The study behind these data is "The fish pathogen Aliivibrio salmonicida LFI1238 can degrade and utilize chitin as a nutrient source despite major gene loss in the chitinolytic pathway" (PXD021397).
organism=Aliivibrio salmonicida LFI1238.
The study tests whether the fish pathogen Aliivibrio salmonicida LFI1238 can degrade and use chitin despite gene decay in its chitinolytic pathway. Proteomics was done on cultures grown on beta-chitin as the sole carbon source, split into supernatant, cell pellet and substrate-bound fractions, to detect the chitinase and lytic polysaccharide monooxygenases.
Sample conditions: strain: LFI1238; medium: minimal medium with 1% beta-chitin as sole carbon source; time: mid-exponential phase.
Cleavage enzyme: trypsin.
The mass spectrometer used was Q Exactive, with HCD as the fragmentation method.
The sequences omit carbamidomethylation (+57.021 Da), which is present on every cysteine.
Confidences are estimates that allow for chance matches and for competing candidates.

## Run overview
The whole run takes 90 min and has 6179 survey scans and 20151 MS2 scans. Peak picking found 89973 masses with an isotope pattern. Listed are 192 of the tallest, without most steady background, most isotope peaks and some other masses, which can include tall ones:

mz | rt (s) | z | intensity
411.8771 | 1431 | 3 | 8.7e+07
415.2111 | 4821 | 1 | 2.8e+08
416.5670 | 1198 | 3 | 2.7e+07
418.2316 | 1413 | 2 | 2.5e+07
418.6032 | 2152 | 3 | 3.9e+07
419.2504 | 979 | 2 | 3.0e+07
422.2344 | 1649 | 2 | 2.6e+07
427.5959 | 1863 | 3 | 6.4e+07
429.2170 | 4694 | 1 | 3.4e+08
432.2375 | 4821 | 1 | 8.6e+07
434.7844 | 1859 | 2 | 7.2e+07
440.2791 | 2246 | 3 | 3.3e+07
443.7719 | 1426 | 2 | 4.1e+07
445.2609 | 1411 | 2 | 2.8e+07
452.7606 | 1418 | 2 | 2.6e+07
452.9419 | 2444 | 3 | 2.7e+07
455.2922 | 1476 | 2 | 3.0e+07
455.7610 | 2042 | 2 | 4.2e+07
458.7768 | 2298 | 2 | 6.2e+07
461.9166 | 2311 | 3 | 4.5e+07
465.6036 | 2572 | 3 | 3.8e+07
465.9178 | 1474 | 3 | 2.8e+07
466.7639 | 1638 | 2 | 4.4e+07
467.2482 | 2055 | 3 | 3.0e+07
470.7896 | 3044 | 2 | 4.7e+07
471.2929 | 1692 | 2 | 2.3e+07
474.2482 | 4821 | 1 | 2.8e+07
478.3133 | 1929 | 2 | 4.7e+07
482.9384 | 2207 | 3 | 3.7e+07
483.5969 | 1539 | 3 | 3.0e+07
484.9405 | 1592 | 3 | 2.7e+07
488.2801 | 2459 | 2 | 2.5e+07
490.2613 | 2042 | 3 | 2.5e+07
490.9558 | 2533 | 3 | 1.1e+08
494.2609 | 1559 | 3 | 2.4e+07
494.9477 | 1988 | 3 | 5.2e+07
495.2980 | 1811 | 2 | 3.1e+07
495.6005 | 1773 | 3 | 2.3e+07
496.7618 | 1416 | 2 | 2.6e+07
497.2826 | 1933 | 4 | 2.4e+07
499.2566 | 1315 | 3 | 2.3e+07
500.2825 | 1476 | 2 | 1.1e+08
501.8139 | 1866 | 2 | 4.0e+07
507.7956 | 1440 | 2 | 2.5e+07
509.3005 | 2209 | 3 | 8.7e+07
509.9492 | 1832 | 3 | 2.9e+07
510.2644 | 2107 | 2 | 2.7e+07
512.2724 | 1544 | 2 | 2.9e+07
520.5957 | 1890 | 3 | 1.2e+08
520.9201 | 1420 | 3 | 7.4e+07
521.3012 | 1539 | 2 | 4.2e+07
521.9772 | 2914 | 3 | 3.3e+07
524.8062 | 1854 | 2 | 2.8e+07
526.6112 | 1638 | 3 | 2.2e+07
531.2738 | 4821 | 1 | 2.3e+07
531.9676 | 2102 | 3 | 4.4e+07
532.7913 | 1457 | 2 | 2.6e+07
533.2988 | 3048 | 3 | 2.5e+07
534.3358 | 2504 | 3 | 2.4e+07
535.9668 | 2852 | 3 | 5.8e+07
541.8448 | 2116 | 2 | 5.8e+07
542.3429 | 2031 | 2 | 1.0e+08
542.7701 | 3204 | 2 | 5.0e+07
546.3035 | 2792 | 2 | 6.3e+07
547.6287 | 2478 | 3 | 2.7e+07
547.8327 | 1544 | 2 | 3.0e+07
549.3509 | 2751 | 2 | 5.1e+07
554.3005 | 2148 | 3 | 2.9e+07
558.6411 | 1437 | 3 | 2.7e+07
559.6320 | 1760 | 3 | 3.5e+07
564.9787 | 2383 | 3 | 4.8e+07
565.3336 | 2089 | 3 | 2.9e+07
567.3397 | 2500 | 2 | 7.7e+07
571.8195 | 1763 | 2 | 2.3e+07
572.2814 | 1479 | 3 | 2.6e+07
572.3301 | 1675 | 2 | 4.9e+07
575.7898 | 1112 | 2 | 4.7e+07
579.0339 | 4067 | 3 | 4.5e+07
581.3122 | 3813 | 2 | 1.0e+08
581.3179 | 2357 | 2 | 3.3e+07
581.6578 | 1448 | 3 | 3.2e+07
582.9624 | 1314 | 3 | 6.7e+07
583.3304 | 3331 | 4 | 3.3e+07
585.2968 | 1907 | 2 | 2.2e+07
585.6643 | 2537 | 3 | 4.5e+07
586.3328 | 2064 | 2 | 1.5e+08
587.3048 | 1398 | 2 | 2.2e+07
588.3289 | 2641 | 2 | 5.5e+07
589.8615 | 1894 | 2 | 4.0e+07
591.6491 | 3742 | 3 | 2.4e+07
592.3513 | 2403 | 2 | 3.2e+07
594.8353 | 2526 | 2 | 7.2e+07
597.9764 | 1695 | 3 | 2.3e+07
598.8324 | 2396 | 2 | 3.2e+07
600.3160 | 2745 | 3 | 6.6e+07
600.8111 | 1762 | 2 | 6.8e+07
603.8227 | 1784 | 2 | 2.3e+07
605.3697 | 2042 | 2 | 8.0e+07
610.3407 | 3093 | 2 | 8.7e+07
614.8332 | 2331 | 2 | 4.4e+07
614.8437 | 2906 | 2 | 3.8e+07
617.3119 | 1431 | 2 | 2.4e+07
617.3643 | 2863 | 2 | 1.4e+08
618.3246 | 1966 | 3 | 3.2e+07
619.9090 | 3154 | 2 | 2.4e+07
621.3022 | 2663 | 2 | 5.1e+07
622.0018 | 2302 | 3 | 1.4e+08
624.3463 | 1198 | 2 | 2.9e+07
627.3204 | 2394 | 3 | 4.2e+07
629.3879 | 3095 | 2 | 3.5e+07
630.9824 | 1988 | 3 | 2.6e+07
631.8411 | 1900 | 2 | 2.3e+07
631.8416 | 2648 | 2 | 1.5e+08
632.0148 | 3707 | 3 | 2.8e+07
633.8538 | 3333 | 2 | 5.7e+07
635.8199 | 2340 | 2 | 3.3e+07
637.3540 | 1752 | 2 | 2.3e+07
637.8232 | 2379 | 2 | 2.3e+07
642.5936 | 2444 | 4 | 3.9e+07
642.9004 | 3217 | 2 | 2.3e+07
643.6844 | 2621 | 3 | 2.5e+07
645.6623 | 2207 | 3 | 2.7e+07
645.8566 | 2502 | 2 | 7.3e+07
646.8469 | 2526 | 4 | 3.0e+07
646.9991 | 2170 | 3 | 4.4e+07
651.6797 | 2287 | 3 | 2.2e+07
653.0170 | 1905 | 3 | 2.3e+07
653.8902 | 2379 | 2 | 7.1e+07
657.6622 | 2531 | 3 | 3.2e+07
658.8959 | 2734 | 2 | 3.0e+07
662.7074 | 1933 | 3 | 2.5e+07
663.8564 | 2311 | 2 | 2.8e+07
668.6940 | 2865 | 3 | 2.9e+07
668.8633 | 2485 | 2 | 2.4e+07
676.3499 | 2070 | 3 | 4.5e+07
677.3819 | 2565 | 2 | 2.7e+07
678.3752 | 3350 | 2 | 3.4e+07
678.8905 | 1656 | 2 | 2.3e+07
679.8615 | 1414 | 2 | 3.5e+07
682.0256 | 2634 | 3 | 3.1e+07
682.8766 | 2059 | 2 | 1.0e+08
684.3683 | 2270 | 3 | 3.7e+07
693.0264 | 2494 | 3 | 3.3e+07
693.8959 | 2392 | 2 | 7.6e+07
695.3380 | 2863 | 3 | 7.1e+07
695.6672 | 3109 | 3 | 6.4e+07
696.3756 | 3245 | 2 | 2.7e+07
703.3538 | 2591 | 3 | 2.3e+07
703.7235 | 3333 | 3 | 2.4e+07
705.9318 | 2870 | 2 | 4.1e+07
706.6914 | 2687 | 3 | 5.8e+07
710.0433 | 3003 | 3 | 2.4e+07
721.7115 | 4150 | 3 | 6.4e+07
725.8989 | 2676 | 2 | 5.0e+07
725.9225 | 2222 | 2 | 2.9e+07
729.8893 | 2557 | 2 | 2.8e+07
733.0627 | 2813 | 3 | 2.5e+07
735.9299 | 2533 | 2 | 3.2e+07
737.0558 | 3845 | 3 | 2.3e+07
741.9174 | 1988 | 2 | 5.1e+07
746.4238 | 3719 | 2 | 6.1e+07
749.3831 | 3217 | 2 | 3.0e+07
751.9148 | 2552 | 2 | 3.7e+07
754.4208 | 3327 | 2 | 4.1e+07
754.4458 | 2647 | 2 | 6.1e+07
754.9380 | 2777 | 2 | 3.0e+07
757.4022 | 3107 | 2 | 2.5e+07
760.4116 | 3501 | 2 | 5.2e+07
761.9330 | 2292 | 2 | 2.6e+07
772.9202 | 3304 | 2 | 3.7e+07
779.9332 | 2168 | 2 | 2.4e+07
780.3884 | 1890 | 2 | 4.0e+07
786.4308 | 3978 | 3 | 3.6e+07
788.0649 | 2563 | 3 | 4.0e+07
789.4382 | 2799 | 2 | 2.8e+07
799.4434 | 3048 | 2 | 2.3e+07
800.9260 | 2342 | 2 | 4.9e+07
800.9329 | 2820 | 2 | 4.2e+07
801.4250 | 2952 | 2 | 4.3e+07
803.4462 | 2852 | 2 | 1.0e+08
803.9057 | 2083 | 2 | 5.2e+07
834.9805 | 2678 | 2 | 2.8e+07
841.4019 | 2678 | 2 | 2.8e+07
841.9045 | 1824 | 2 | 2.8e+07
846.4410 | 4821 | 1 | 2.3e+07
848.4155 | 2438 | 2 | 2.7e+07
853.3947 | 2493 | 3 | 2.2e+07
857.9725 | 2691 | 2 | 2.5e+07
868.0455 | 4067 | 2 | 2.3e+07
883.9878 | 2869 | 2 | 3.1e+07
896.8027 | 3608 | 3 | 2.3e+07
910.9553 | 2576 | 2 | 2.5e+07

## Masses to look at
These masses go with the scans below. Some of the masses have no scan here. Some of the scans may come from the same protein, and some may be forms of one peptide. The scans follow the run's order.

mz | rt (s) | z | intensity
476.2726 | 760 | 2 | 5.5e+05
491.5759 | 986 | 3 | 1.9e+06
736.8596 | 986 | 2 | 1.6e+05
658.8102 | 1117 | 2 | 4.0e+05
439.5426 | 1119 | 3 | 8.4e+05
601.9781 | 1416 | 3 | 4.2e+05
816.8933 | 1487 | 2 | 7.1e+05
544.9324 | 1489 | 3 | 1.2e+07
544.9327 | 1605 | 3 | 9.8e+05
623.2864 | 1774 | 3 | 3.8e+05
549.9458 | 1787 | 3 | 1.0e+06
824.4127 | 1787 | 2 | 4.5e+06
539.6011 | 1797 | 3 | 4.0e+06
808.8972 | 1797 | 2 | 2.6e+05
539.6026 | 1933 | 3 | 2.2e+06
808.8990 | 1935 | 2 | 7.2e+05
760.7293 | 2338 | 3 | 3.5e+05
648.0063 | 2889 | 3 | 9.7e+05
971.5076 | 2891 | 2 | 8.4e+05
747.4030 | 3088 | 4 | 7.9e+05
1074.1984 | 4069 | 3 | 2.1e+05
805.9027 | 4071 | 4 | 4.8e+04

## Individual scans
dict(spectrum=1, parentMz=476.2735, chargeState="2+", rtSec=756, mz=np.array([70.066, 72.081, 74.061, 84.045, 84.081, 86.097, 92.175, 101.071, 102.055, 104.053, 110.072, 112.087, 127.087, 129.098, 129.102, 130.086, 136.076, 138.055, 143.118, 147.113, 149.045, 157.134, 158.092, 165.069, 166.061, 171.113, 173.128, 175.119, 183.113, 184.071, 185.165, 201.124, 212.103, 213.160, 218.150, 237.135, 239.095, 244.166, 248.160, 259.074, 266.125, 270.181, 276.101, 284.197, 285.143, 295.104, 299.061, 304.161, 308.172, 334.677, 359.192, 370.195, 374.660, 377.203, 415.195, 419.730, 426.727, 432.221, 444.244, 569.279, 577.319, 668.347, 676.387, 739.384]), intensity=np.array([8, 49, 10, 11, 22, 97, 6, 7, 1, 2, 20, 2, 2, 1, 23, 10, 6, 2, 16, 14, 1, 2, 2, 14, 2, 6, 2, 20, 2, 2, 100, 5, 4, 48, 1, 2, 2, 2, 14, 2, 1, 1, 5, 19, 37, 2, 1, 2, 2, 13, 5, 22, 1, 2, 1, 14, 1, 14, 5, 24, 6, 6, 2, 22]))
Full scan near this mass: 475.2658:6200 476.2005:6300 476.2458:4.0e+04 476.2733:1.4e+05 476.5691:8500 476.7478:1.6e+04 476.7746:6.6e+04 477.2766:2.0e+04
What it could be:
1. LVAVHQER (0.99)
Matched peaks: Imm-V at 72.081 | Imm-E-H2O at 84.045 | Imm-L/I at 86.097 | Imm-Q at 101.071 | Imm-E at 102.055 | Imm-H at 110.072 | Imm-R-NH3 at 112.087 | int VA-CO at 143.118 | y1-NH3 at 158.092 | int VA at 171.113 | y1 at 175.119 | a2 at 185.165 | b2 at 213.160 | int VH at 237.135 | int HQ at 266.125 | int VAV at 270.181 | b3 at 284.197 | y4 2+ at 285.143 | y2 at 304.161 | int AVH at 308.172 | y5 2+ at 334.677 | y6 2+ at 370.195 | y3-NH3 at 415.195 | y7 2+ at 419.730 | y3 at 432.221 | y4 at 569.279 | y5 at 668.347 | y6 at 739.384

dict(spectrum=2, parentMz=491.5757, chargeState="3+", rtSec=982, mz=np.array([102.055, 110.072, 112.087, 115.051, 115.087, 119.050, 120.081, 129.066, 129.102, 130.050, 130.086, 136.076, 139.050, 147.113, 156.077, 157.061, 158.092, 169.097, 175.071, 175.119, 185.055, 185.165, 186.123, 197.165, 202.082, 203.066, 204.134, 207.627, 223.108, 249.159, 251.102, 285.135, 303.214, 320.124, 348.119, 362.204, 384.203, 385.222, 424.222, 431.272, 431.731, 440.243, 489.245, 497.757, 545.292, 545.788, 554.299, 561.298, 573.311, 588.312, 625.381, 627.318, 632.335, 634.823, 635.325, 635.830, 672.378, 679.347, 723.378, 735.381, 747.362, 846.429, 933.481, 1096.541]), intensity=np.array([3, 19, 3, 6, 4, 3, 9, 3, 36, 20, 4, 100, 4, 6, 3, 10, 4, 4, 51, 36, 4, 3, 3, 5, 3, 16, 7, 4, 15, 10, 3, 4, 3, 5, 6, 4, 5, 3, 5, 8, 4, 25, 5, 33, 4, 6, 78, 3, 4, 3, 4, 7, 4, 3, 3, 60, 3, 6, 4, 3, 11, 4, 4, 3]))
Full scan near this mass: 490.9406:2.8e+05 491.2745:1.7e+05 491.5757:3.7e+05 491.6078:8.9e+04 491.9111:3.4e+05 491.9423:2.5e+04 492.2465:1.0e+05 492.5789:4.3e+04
What it could be:
1. DSYLDRYEQKR (0.99)
Matched peaks: Imm-E at 102.055 | Imm-R-NH3 at 112.087 | Imm-Y at 136.076 | y1-NH3 at 158.092 | a2 at 175.071 | y1 at 175.119 | b2-H2O at 185.055 | b2 at 203.066 | y3-NH3 2+ at 207.627 | int SY-CO at 223.108 | int SY at 251.102 | y2 at 303.214 | b3-H2O at 348.119 | int LDR at 385.222 | y9 3+ at 424.222 | y3 at 431.272 | y6-NH3 2+ at 431.731 | y6 2+ at 440.243 | y7-NH3 2+ at 489.245 | y7 2+ at 497.757 | y8-H2O 2+ at 545.292 | y8-NH3 2+ at 545.788 | y8 2+ at 554.299 | y9-NH3 2+ at 627.318 | y9 2+ at 635.830 | y10 2+ at 679.347 | y5 at 723.378

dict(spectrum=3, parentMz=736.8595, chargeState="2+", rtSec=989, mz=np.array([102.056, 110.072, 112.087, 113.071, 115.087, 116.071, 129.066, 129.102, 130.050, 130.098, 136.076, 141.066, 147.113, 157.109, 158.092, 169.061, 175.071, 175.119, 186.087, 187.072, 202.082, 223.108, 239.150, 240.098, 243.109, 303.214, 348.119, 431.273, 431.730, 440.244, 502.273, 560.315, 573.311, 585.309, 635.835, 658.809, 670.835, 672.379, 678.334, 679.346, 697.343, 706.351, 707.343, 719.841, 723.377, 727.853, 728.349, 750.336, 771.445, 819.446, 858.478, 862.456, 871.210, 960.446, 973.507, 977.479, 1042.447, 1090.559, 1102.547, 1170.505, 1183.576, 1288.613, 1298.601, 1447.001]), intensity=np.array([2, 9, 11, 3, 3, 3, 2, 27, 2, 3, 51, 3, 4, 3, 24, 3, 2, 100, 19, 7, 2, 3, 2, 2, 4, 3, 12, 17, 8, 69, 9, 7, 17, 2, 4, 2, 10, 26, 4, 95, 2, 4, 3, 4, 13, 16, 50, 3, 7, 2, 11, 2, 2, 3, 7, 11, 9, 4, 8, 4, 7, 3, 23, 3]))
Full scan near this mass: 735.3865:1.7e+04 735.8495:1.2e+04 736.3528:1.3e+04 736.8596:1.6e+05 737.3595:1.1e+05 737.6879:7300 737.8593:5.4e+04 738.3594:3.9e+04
The same neutral mass as scan 2, in a different charge state and at about the same time. Recurring here: that scan's y1, y2, y3, y5, y6 2+, y9 2+ and y10 2+.
What it could be:
1. DSYLDRYEQKR (0.99)
Matched peaks: Imm-E at 102.056 | Imm-R-NH3 at 112.087 | Imm-Y at 136.076 | y1-H2O at 157.109 | y1-NH3 at 158.092 | a2 at 175.071 | y1 at 175.119 | y2 at 303.214 | b3-H2O at 348.119 | y3 at 431.273 | y6-NH3 2+ at 431.730 | y6 2+ at 440.244 | y4 at 560.315 | y9 2+ at 635.835 | y10-NH3 2+ at 670.835 | y10 2+ at 679.346 | y5-NH3 at 706.351 | y5 at 723.377 | prec-H2O 2+ at 727.853 | prec-NH3 2+ at 728.349 | b6 at 750.336 | y6-NH3 at 862.456 | y7-NH3 at 977.479 | b8 at 1042.447 | y8-NH3 at 1090.559 | b9 at 1170.505 | b10 at 1298.601
Likely also present: NAGEEDSVVANNVR [z=2] - b2 at 186.087 | b3 at 243.109 | y4 at 502.273 | y5 at 573.311 | y6 at 672.379 | y7 at 771.445 | y8 at 858.478 | y9 at 973.507 | y10 at 1102.547 | y12 at 1288.613

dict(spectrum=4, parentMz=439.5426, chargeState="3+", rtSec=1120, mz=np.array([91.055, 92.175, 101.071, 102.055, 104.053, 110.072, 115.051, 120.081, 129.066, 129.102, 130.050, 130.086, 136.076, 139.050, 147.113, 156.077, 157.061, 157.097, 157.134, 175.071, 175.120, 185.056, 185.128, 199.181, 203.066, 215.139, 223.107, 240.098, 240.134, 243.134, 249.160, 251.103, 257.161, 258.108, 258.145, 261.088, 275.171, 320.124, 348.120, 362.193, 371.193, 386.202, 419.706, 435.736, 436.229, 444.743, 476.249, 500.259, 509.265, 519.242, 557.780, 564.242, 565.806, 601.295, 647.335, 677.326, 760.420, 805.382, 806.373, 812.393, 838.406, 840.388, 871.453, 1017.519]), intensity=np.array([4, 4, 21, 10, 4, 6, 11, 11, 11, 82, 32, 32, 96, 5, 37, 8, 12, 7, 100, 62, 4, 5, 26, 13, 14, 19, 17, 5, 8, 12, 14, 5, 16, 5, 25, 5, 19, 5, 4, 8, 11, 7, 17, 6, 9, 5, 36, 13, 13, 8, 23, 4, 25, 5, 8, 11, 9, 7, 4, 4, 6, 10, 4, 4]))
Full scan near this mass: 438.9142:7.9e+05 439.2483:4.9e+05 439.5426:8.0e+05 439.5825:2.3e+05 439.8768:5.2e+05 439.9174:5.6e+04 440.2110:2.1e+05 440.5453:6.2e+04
Against scan 3, the neutral mass is about 156.10 Da lighter. Moved by the same mass, divided by the ion's charge: scan 3's y2 to 147.113 (y1 here), y3 to 275.171 (y2 here), y6 2+ to 362.193 (y5 2+ here), y9 2+ to 557.780 (y8 2+ here), y10 2+ to 601.295 (y9 2+ here).
What it could be:
1. DSYLDRYEQK (0.99)
Matched peaks: Imm-Q at 101.071 | Imm-E at 102.055 | y1-H2O at 129.102 | y1-NH3 at 130.086 | Imm-Y at 136.076 | y1 at 147.113 | a2 at 175.071 | b2-H2O at 185.056 | b2 at 203.066 | y2-H2O at 257.161 | y2-NH3 at 258.145 | y2 at 275.171 | b3-H2O at 348.120 | y5 2+ at 362.193 | y3-H2O at 386.202 | y6 2+ at 419.706 | y7 2+ at 476.249 | y8 2+ at 557.780 | int DRYE at 564.242 | y9 2+ at 601.295 | y6 at 838.406
Likely also present: ALIEQLKDEQK [z=3] - b2 at 185.128 | y4 at 519.242 | y5 at 647.335 | y6 at 760.420 | y8 at 1017.519

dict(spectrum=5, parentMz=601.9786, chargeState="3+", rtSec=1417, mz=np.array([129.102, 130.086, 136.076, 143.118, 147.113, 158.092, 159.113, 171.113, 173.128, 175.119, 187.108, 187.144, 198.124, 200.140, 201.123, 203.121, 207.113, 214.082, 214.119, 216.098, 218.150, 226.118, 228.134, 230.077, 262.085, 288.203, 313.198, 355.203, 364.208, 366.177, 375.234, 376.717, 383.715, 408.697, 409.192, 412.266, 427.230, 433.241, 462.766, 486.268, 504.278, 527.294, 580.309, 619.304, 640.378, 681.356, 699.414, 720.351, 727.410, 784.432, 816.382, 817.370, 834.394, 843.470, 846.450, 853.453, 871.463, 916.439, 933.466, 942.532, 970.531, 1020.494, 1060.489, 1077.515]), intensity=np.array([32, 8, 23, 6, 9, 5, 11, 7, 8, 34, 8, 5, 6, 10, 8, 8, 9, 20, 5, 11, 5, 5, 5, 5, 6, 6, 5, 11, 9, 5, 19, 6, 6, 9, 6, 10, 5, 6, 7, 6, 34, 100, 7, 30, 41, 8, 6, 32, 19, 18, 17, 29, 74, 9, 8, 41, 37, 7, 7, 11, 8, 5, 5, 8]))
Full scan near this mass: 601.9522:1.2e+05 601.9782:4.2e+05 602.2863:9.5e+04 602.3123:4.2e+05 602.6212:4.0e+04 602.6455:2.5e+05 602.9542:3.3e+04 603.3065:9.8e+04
What it could be:
1. RGVVDISGSVNTDESIR (0.99)
Matched peaks: y1-NH3 at 158.092 | int SV-CO at 159.113 | int IS-CO at 173.128 | y1 at 175.119 | int SV at 187.108 | b4-NH3 2+ at 198.124 | int IS at 201.123 | int VN at 214.119 | int NT at 216.098 | y2 at 288.203 | b3 at 313.198 | b7-H2O 2+ at 355.203 | b7 2+ at 364.208 | y3 at 375.234 | b8-H2O 2+ at 383.715 | y7-H2O 2+ at 408.697 | y7-NH3 2+ at 409.192 | b4 at 412.266 | b9-H2O 2+ at 427.230 | y4-H2O at 486.268 | y4 at 504.278 | b5 at 527.294 | y5 at 619.304 | b6 at 640.378 | a7 at 699.414 | y6 at 720.351 | b7 at 727.410 | b8 at 784.432 | y7-H2O at 816.382 | y7-NH3 at 817.370 | y7 at 834.394 | a9 at 843.470 | b9-H2O at 853.453 | b9 at 871.463 | y8-NH3 at 916.439 | y8 at 933.466 | a10 at 942.532 | b10 at 970.531 | y9 at 1020.494 | y10-NH3 at 1060.489 | y10 at 1077.515

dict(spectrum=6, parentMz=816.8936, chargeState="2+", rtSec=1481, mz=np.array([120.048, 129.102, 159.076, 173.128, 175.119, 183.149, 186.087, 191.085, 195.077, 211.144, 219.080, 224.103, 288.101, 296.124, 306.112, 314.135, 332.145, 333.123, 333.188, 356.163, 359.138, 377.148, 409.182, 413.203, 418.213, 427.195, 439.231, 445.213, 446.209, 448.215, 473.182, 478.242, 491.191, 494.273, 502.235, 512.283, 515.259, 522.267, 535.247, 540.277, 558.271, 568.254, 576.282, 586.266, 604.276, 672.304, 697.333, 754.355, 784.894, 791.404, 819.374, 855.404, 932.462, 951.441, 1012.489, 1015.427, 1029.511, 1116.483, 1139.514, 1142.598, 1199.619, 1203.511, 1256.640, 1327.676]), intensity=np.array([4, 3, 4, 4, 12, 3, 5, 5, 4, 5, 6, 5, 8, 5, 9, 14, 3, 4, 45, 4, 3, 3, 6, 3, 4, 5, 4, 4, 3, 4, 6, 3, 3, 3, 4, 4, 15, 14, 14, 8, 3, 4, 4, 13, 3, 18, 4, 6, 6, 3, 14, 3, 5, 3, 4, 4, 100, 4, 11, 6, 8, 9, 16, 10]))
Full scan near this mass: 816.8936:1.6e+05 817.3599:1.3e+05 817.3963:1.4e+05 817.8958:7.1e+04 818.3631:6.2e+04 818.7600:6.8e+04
What it could be:
1. GTM[+15.9949]AGGLPLFHSDGTR (0.99)
Matched peaks: b2 at 159.076 | y1 at 175.119 | int LP-CO at 183.149 | int AGG at 186.087 | int M[+15.9949]A-CO at 191.085 | int LP at 211.144 | int M[+15.9949]A at 219.080 | b3-H2O at 288.101 | b3 at 306.112 | int M[+15.9949]AGG at 333.123 | y3 at 333.188 | b4-H2O at 359.138 | b4 at 377.148 | b6-CH4SO at 427.195 | y4 at 448.215 | b6-H2O at 473.182 | b6 at 491.191 | y9 2+ at 515.259 | y5 at 535.247 | b7-CH4SO at 540.277 | a7 at 576.282 | b7-H2O at 586.266 | b7 at 604.276 | y6 at 672.304 | prec-CH4SO 2+ at 784.894 | y7 at 819.374 | y8 at 932.462 | y9-NH3 at 1012.489 | y9 at 1029.511 | y10 at 1142.598 | y11 at 1199.619 | y12 at 1256.640 | y13 at 1327.676
Likely also present: ETTVSTCTGVEM[+15.9949]FR [z=2] - b3 at 332.145 | y5 at 697.333 | y6 at 754.355 | y7 at 855.404 | y8 at 1015.427 | y9 at 1116.483 | y10 at 1203.511

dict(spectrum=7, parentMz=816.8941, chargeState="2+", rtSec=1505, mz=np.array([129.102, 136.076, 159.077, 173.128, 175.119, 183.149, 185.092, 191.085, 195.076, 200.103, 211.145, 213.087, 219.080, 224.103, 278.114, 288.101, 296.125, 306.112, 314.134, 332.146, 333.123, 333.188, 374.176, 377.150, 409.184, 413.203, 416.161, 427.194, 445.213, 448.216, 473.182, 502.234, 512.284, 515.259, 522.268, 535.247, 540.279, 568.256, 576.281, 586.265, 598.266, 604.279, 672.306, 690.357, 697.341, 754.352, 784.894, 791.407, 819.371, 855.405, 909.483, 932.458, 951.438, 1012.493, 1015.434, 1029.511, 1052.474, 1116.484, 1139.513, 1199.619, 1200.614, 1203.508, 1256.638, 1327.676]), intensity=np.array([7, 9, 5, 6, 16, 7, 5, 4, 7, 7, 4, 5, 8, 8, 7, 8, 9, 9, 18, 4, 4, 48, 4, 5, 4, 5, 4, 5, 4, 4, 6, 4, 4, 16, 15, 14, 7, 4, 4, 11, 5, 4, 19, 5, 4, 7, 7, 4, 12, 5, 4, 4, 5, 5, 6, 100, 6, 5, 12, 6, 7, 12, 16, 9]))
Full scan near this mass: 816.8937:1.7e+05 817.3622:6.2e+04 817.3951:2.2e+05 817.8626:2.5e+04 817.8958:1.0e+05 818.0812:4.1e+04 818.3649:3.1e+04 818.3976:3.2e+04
Same precursor as scan 6 and at about the same time. The peaks in common include that scan's y6, y7, y8, y9, y9 2+, y11, y12 and y13.
What it could be:
1. GTM[+15.9949]AGGLPLFHSDGTR (0.99)
Matched peaks: b2 at 159.077 | y1 at 175.119 | int LP-CO at 183.149 | int M[+15.9949]A-CO at 191.085 | int LP at 211.145 | int M[+15.9949]A at 219.080 | a3 at 278.114 | b3-H2O at 288.101 | b3 at 306.112 | int M[+15.9949]AGG at 333.123 | y3 at 333.188 | b4 at 377.150 | b5-H2O at 416.161 | b6-CH4SO at 427.194 | y4 at 448.216 | b6-H2O at 473.182 | y9 2+ at 515.259 | y5 at 535.247 | b7-CH4SO at 540.279 | a7 at 576.281 | b7-H2O at 586.265 | b7 at 604.279 | y6 at 672.306 | prec-CH4SO 2+ at 784.894 | y7 at 819.371 | y8 at 932.458 | y9-NH3 at 1012.493 | y9 at 1029.511 | y11 at 1199.619 | y11 isotope at 1200.614 | y12 at 1256.638 | y13 at 1327.676

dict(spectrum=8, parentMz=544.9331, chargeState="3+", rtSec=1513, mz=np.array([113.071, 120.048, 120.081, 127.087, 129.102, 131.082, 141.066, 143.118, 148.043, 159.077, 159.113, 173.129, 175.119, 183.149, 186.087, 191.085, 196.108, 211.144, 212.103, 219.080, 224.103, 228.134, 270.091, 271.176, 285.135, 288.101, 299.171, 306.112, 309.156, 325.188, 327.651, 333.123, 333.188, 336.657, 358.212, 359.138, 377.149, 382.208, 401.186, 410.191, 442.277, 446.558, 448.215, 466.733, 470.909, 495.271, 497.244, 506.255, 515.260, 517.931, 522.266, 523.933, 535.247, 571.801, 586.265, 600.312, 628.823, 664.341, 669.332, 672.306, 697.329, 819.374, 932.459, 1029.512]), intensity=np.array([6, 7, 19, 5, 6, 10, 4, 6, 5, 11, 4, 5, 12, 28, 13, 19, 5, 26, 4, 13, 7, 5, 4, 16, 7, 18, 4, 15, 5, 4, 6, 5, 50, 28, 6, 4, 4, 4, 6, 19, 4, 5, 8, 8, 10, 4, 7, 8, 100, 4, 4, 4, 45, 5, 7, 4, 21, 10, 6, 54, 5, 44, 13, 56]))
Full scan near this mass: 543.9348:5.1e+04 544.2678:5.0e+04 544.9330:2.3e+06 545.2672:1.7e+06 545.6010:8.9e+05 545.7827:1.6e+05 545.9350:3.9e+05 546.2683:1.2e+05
Same neutral mass as scan 7, at another charge and at about the same time. Shared peaks include that scan's y3, y4, y5, y6, y7, y8, y9 and y9 2+.
What it could be:
1. GTM[+15.9949]AGGLPLFHSDGTR (0.99)
Matched peaks: Imm-F at 120.081 | a2 at 131.082 | b2-H2O at 141.066 | b2 at 159.077 | y1 at 175.119 | int LP-CO at 183.149 | int AGG at 186.087 | int M[+15.9949]A-CO at 191.085 | int LP at 211.144 | int M[+15.9949]A at 219.080 | int GGL at 228.134 | int FH at 285.135 | b3-H2O at 288.101 | int AGGL at 299.171 | b3 at 306.112 | int GGLP at 325.188 | y6-H2O 2+ at 327.651 | int M[+15.9949]AGG at 333.123 | y3 at 333.188 | y6 2+ at 336.657 | int PLF at 358.212 | b4-H2O at 359.138 | b4 at 377.149 | y7-H2O 2+ at 401.186 | y7 2+ at 410.191 | y4 at 448.215 | y8 2+ at 466.733 | int PLFH at 495.271 | y9-H2O 2+ at 506.255 | y9 2+ at 515.260 | y5 at 535.247 | y10 2+ at 571.801 | b7-H2O at 586.265 | y11 2+ at 600.312 | y12 2+ at 628.823 | y13 2+ at 664.341 | y6 at 672.306 | int PLFHSD at 697.329 | y7 at 819.374 | y8 at 932.459 | y9 at 1029.512

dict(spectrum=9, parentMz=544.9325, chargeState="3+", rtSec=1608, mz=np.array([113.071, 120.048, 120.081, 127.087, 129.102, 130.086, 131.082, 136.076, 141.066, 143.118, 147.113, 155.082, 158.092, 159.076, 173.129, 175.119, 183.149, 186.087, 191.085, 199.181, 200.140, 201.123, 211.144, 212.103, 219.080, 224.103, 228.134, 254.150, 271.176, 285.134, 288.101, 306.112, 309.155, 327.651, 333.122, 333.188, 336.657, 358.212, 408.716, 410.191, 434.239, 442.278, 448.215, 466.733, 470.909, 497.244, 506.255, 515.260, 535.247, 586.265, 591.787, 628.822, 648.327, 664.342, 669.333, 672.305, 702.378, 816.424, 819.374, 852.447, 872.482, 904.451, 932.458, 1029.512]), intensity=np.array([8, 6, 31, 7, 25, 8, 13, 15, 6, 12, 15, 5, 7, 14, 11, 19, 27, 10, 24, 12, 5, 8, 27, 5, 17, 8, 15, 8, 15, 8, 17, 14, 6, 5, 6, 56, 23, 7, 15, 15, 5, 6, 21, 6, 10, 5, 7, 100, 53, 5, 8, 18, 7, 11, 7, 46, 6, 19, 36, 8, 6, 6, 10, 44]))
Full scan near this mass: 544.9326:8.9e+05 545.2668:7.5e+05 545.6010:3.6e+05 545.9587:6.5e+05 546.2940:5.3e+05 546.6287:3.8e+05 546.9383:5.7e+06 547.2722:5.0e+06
Same precursor as scan 8, but 2 min later. The peaks in common include that scan's y7, y7 2+, y8, y8 2+, y9, y9 2+, y12 2+ and y13 2+.
What it could be:
1. GTM[+15.9949]AGGLPLFHSDGTR (0.99)
Matched peaks: Imm-F at 120.081 | a2 at 131.082 | b2-H2O at 141.066 | y1-NH3 at 158.092 | b2 at 159.076 | y1 at 175.119 | int LP-CO at 183.149 | int AGG at 186.087 | int M[+15.9949]A-CO at 191.085 | int LP at 211.144 | int M[+15.9949]A at 219.080 | int GGL at 228.134 | int FH at 285.134 | b3-H2O at 288.101 | b3 at 306.112 | y6-H2O 2+ at 327.651 | int M[+15.9949]AGG at 333.122 | y3 at 333.188 | y6 2+ at 336.657 | int PLF at 358.212 | y7 2+ at 410.191 | y4 at 448.215 | y8 2+ at 466.733 | y9-H2O 2+ at 506.255 | y9 2+ at 515.260 | y5 at 535.247 | b7-H2O at 586.265 | y12 2+ at 628.822 | y13 2+ at 664.342 | y6 at 672.305 | y7 at 819.374 | y8 at 932.458 | y9 at 1029.512

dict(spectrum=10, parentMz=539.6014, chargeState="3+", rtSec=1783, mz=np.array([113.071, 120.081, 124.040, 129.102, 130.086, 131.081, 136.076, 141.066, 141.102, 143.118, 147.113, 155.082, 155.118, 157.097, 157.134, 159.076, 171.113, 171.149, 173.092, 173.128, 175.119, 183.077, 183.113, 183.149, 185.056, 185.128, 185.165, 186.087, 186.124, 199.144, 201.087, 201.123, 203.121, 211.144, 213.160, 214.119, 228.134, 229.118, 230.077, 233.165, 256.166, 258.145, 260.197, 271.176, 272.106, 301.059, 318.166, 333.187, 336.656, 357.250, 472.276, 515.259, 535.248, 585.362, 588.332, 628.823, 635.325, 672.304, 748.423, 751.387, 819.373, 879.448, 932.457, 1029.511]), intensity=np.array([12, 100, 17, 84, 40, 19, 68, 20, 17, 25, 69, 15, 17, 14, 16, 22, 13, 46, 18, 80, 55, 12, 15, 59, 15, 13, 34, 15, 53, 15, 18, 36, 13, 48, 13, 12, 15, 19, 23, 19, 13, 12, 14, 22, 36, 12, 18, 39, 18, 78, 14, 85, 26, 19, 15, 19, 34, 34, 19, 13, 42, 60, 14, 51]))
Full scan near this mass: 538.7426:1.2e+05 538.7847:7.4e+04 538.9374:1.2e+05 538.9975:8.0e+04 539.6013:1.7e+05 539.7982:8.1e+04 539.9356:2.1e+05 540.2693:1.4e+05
Against scan 6, this peptide measures about 15.99 Da lighter. Recurring here: that scan's y1, y3, y5, y6, y7, y8, y9 and y9 2+.
What it could be:
1. GTMAGGLPLFHSDGTR (0.99)
Matched peaks: Imm-F at 120.081 | a2 at 131.081 | b2-H2O at 141.066 | b2 at 159.076 | y1 at 175.119 | int AGG at 186.087 | int GGL at 228.134 | b3-H2O at 272.106 | y3 at 333.187 | y6 2+ at 336.656 | y9 2+ at 515.259 | y5 at 535.248 | y12 2+ at 628.823 | y6 at 672.304 | y7 at 819.373 | y8 at 932.457 | y9 at 1029.511

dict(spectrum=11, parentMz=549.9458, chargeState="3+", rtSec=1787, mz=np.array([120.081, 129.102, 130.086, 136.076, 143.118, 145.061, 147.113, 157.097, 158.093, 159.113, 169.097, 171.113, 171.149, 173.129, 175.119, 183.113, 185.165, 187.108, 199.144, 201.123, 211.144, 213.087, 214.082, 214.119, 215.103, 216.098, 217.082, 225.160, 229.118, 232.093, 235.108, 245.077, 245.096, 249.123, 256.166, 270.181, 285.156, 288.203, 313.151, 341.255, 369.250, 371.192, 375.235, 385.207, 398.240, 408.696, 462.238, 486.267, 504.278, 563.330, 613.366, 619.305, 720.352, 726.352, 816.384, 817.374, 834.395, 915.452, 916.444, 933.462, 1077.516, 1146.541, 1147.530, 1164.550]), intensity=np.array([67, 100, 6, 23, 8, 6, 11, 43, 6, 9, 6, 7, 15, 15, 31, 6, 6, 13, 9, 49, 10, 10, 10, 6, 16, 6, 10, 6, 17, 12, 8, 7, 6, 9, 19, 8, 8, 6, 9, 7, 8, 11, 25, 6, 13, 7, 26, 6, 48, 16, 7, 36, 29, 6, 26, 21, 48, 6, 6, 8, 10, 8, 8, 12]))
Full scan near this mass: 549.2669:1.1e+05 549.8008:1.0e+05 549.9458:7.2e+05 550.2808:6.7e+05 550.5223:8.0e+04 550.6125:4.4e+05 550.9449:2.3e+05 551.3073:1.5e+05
Compared with scan 5, this peptide measures about 156.10 Da lighter. Shared peaks include that scan's y2, y3, y4, y5, y6, y7, y8 and y10. Moved by the same mass: that scan's b3 to 157.097 (b2 here), b4 to 256.166 (b3 here), b5 to 371.192 (b4 here).
What it could be:
1. GVVDISGSVNTDESIR (0.99)
Matched peaks: a2 at 129.102 | int SG at 145.061 | b2 at 157.097 | y1-NH3 at 158.093 | int SV-CO at 159.113 | int SV-H2O at 169.097 | int VV-CO at 171.149 | int IS-CO at 173.129 | y1 at 175.119 | int IS-H2O at 183.113 | int SV at 187.108 | int VV at 199.144 | int IS at 201.123 | int SGS-H2O at 214.082 | int VN at 214.119 | int VD at 215.103 | int NT at 216.098 | int TD at 217.082 | int DI at 229.118 | int SGS at 232.093 | int DE at 245.077 | b3 at 256.166 | y2 at 288.203 | b4 at 371.192 | y3 at 375.235 | y7-H2O 2+ at 408.696 | y4-H2O at 486.267 | y4 at 504.278 | y5 at 619.305 | y6 at 720.352 | y7-H2O at 816.384 | y7-NH3 at 817.374 | y7 at 834.395 | y8-H2O at 915.452 | y8-NH3 at 916.444 | y8 at 933.462 | y10 at 1077.516 | y11-H2O at 1146.541 | y11-NH3 at 1147.530 | y11 at 1164.550

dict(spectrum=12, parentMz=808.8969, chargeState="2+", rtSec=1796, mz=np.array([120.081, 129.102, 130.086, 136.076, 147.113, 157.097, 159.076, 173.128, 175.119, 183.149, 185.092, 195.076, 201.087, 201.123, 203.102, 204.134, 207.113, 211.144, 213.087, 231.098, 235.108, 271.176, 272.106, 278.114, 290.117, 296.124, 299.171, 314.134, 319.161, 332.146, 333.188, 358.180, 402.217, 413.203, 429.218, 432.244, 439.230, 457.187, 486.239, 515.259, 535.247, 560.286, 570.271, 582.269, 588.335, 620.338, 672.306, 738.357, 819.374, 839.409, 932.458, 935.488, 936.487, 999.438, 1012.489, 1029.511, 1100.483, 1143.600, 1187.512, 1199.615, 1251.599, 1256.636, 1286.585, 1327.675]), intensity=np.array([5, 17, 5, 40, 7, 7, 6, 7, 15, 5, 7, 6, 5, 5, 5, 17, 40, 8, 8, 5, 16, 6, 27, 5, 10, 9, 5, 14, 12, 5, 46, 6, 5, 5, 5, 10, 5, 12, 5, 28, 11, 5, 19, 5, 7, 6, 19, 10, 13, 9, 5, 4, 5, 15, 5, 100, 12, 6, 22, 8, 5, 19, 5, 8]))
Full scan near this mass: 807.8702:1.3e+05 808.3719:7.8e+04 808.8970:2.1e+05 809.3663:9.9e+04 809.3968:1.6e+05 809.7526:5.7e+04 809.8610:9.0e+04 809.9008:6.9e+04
Same neutral mass as scan 10, in a different charge state and at about the same time. Shared peaks include scan 10's y1, y3, y5, y6, y7, y8, y9 and y9 2+.
What it could be:
1. GTMAGGLPLFHSDGTR (0.99)
Matched peaks: Imm-F at 120.081 | b2 at 159.076 | y1 at 175.119 | int LP-CO at 183.149 | int LP at 211.144 | b3-H2O at 272.106 | b3 at 290.117 | int AGGL at 299.171 | y3 at 333.188 | b6-H2O at 457.187 | y9 2+ at 515.259 | y5 at 535.247 | b7-H2O at 570.271 | y6 at 672.306 | y7 at 819.374 | y8 at 932.458 | y9-NH3 at 1012.489 | y9 at 1029.511 | y11 at 1199.615 | y12 at 1256.636 | y13 at 1327.675
Likely also present: ETTVSTCTGVEMFR [z=2] - b2 at 231.098 | b3 at 332.146 | y4 at 582.269 | y6 at 738.357 | y7 at 839.409 | y8 at 999.438 | y9 at 1100.483 | y10 at 1187.512 | y11 at 1286.585

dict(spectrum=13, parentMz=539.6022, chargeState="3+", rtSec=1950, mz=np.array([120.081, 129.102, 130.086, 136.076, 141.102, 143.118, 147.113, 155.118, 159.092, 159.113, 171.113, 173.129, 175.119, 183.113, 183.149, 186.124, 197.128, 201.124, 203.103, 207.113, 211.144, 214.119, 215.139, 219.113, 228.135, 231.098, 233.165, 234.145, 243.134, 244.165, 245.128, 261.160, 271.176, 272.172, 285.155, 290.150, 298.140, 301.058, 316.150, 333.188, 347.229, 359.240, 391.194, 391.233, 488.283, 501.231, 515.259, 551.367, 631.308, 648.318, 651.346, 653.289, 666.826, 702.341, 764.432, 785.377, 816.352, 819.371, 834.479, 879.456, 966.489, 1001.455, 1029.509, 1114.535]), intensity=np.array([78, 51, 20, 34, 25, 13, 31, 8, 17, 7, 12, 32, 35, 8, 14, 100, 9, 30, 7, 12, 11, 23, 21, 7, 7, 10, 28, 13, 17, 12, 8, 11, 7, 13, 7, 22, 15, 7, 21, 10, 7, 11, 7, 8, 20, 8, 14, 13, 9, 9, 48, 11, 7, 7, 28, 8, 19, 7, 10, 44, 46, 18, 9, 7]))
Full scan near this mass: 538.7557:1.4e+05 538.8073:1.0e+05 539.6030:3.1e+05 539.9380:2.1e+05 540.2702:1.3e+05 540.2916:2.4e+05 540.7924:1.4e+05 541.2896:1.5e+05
Same precursor as scan 10, but 3 min later. Recurring here: that scan's y1, y3, y7, y9 and y9 2+.
What it could be:
1. GTMAGGLPLFHSDGTR (0.90)
Matched peaks: Imm-F at 120.081 | y1 at 175.119 | y3 at 333.188 | y9 2+ at 515.259 | y7 at 819.371 | y9 at 1029.509

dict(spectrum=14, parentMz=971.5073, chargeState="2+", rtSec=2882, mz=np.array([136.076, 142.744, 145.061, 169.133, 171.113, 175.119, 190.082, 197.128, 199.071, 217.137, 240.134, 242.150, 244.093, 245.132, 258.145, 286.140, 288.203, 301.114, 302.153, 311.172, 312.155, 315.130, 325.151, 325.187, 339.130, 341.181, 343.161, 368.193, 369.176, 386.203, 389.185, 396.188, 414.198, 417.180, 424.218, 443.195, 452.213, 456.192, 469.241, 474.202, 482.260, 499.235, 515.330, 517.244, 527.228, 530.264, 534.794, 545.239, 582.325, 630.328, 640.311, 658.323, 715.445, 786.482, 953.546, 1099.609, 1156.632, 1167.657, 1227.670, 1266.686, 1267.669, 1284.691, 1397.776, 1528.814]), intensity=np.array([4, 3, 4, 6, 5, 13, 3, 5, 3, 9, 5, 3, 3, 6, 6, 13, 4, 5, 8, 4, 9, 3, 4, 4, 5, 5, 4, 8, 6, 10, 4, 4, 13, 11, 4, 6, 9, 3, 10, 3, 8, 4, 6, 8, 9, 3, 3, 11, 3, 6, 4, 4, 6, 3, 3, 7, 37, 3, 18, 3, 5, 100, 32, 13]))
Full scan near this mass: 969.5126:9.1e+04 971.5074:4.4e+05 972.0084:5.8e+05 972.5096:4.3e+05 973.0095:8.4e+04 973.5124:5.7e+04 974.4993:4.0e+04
What it could be:
1. GAN[+0.9840]GLMIGAGEPSASINLIR (0.95)
Matched peaks: int GL at 171.113 | y1 at 175.119 | int LM-CO at 217.137 | int IGA at 242.150 | b3 at 244.093 | int LM at 245.132 | int N[+0.9840]GL at 286.140 | y2 at 288.203 | b4 at 301.114 | int GLM at 302.153 | int GAGE at 315.130 | int PSAS at 343.161 | a5 at 386.203 | b5-H2O at 396.188 | b5 at 414.198 | int N[+0.9840]GLM at 417.180 | y4 at 515.330 | a6 at 517.244 | b6-H2O at 527.228 | b6 at 545.239 | a7 at 630.328 | b7-H2O at 640.311 | b7 at 658.323 | y6 at 715.445 | y7 at 786.482 | y9-NH3 at 953.546 | y10 at 1099.609 | y11 at 1156.632 | y12 at 1227.670 | y13-H2O at 1266.686 | y13-NH3 at 1267.669 | y13 at 1284.691 | y14 at 1397.776 | y15 at 1528.814

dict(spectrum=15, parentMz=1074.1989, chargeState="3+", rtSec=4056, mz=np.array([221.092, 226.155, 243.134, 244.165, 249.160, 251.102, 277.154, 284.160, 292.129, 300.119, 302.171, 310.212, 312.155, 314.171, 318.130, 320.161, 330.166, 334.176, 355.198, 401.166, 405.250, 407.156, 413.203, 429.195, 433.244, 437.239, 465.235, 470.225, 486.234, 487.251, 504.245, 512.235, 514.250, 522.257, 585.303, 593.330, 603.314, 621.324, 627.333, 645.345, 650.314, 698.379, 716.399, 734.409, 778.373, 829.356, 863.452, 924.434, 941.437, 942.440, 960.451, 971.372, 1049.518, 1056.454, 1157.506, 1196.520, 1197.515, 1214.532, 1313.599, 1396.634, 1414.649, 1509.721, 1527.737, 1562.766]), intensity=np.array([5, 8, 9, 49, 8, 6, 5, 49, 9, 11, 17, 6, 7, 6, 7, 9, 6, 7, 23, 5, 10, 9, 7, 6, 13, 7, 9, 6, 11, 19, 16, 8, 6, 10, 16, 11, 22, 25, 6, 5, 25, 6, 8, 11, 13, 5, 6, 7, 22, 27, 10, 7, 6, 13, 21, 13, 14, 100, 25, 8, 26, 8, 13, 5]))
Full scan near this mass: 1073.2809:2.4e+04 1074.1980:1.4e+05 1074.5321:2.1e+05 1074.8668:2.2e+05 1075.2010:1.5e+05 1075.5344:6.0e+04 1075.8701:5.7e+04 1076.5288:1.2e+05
What it could be:
1. STLYGVIEADLTTDTLLTVGTDYQYNEPK (0.99)
Matched peaks: int YG at 221.092 | y2-H2O at 226.155 | int IE at 243.134 | y2 at 244.165 | int LY-CO at 249.160 | int LY at 277.154 | b3-H2O at 284.160 | int YQ at 292.129 | int TTD-H2O at 300.119 | b3 at 302.171 | int DLT-H2O at 312.155 | int IEA at 314.171 | int TTD at 318.130 | int YGV at 320.161 | int DLT at 330.166 | int LYG at 334.176 | y3-H2O at 355.198 | int DYQ at 407.156 | int IEAD at 429.195 | int LYGV at 433.244 | a4 at 437.239 | b4 at 465.235 | y4-NH3 at 470.225 | y4 at 487.251 | b5-H2O at 504.245 | b5 at 522.257 | a6 at 593.330 | b6-H2O at 603.314 | b6 at 621.324 | y5 at 650.314 | b7-H2O at 716.399 | b7 at 734.409 | y6 at 778.373 | b8 at 863.452 | y7 at 941.437 | b10 at 1049.518 | y8 at 1056.454 | y9 at 1157.506 | y10-H2O at 1196.520 | y10-NH3 at 1197.515 | y10 at 1214.532 | y11 at 1313.599 | y12-H2O at 1396.634 | y12 at 1414.649 | y13-H2O at 1509.721 | y13 at 1527.737 | b15-H2O at 1562.766

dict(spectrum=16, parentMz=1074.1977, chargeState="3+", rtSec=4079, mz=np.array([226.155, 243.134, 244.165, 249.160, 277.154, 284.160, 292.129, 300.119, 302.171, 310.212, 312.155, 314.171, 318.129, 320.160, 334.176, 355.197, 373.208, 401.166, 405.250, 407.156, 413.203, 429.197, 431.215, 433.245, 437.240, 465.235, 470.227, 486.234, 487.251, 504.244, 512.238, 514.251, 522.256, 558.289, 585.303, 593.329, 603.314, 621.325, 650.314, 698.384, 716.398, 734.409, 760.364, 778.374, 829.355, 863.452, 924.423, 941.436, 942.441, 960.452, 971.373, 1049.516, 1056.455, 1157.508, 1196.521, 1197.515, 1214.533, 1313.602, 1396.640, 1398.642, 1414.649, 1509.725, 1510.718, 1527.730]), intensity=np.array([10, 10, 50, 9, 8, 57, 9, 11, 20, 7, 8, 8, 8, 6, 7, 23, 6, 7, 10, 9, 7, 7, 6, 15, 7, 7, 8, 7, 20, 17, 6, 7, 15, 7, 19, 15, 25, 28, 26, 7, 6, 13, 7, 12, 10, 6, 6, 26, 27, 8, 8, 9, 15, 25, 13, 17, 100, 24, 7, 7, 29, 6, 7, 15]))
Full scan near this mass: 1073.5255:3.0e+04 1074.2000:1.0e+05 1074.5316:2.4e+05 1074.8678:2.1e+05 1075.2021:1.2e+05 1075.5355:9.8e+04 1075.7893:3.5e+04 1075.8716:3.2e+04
The same precursor as scan 15 and at about the same time. The peaks in common include scan 15's y6, y7, y8, y9, y10, y11, y12 and y13.
What it could be:
1. STLYGVIEADLTTDTLLTVGTDYQYNEPK (0.99)
Matched peaks: y2-H2O at 226.155 | int IE at 243.134 | y2 at 244.165 | int LY-CO at 249.160 | int LY at 277.154 | b3-H2O at 284.160 | int YQ at 292.129 | int TTD-H2O at 300.119 | b3 at 302.171 | int IEA at 314.171 | int TTD at 318.129 | int YGV at 320.160 | int LYG at 334.176 | y3-H2O at 355.197 | y3 at 373.208 | int DYQ at 407.156 | int IEAD at 429.197 | int DLTT at 431.215 | int LYGV at 433.245 | a4 at 437.240 | b4 at 465.235 | y4-NH3 at 470.227 | y4 at 487.251 | b5-H2O at 504.244 | b5 at 522.256 | a6 at 593.329 | b6-H2O at 603.314 | b6 at 621.325 | y5 at 650.314 | b7-H2O at 716.398 | b7 at 734.409 | y6-H2O at 760.364 | y6 at 778.374 | b8 at 863.452 | y7 at 941.436 | y7 isotope at 942.441 | b10 at 1049.516 | y8 at 1056.455 | y9 at 1157.508 | y10-H2O at 1196.521 | y10-NH3 at 1197.515 | y10 at 1214.533 | y11 at 1313.602 | y12-H2O at 1396.640 | y12 at 1414.649 | y13-H2O at 1509.725 | y13-NH3 at 1510.718 | y13 at 1527.730

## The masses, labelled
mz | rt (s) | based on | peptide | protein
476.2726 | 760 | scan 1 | LVAVHQER | TonB-dependent iron-siderophore receptor (B6EP95)
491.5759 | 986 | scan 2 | DSYLDRYEQKR | TonB-dependent iron-siderophore receptor (B6EP95)
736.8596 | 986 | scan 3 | DSYLDRYEQKR | TonB-dependent iron-siderophore receptor (B6EP95)
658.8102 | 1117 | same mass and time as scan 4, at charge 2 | DSYLDRYEQK | TonB-dependent iron-siderophore receptor (B6EP95)
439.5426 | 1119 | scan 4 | DSYLDRYEQK | TonB-dependent iron-siderophore receptor (B6EP95)
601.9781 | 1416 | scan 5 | RGVVDISGSVNTDESIR | TonB-dependent iron-siderophore receptor (B6EP95)
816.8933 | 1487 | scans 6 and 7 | GTM[+15.9949]AGGLPLFHSDGTR | TonB-dependent iron-siderophore receptor (B6EP95)
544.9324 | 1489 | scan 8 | GTM[+15.9949]AGGLPLFHSDGTR | TonB-dependent iron-siderophore receptor (B6EP95)
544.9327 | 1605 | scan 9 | GTM[+15.9949]AGGLPLFHSDGTR | TonB-dependent iron-siderophore receptor (B6EP95)
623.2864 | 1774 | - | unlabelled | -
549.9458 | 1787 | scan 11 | GVVDISGSVNTDESIR | TonB-dependent iron-siderophore receptor (B6EP95)
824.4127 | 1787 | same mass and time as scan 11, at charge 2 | GVVDISGSVNTDESIR | TonB-dependent iron-siderophore receptor (B6EP95)
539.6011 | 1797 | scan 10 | GTMAGGLPLFHSDGTR | TonB-dependent iron-siderophore receptor (B6EP95)
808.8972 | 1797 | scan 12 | GTMAGGLPLFHSDGTR | TonB-dependent iron-siderophore receptor (B6EP95)
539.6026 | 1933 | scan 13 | GTMAGGLPLFHSDGTR | TonB-dependent iron-siderophore receptor (B6EP95)
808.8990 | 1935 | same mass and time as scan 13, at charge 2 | GTMAGGLPLFHSDGTR | TonB-dependent iron-siderophore receptor (B6EP95)
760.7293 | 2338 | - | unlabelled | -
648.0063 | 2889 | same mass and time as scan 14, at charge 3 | GAN[+0.9840]GLMIGAGEPSASINLIR | TonB-dependent iron-siderophore receptor (B6EP95)
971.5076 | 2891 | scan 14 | GAN[+0.9840]GLMIGAGEPSASINLIR | TonB-dependent iron-siderophore receptor (B6EP95)
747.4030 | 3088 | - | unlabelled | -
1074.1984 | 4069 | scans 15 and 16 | STLYGVIEADLTTDTLLTVGTDYQYNEPK | TonB-dependent iron-siderophore receptor (B6EP95)
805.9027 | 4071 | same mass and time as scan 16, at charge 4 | STLYGVIEADLTTDTLLTVGTDYQYNEPK | TonB-dependent iron-siderophore receptor (B6EP95)

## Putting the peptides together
- Scans 1, 2, 3, 4, 5, 6, 7, 8, 9, 10, 11, 12, 13, 14, 15 and 16: 8 peptides of TonB-dependent iron-siderophore receptor (VSAL_I0137, B6EP95). These scans cover residues 157-176, 198-214 and 217-280 of its 721 residues.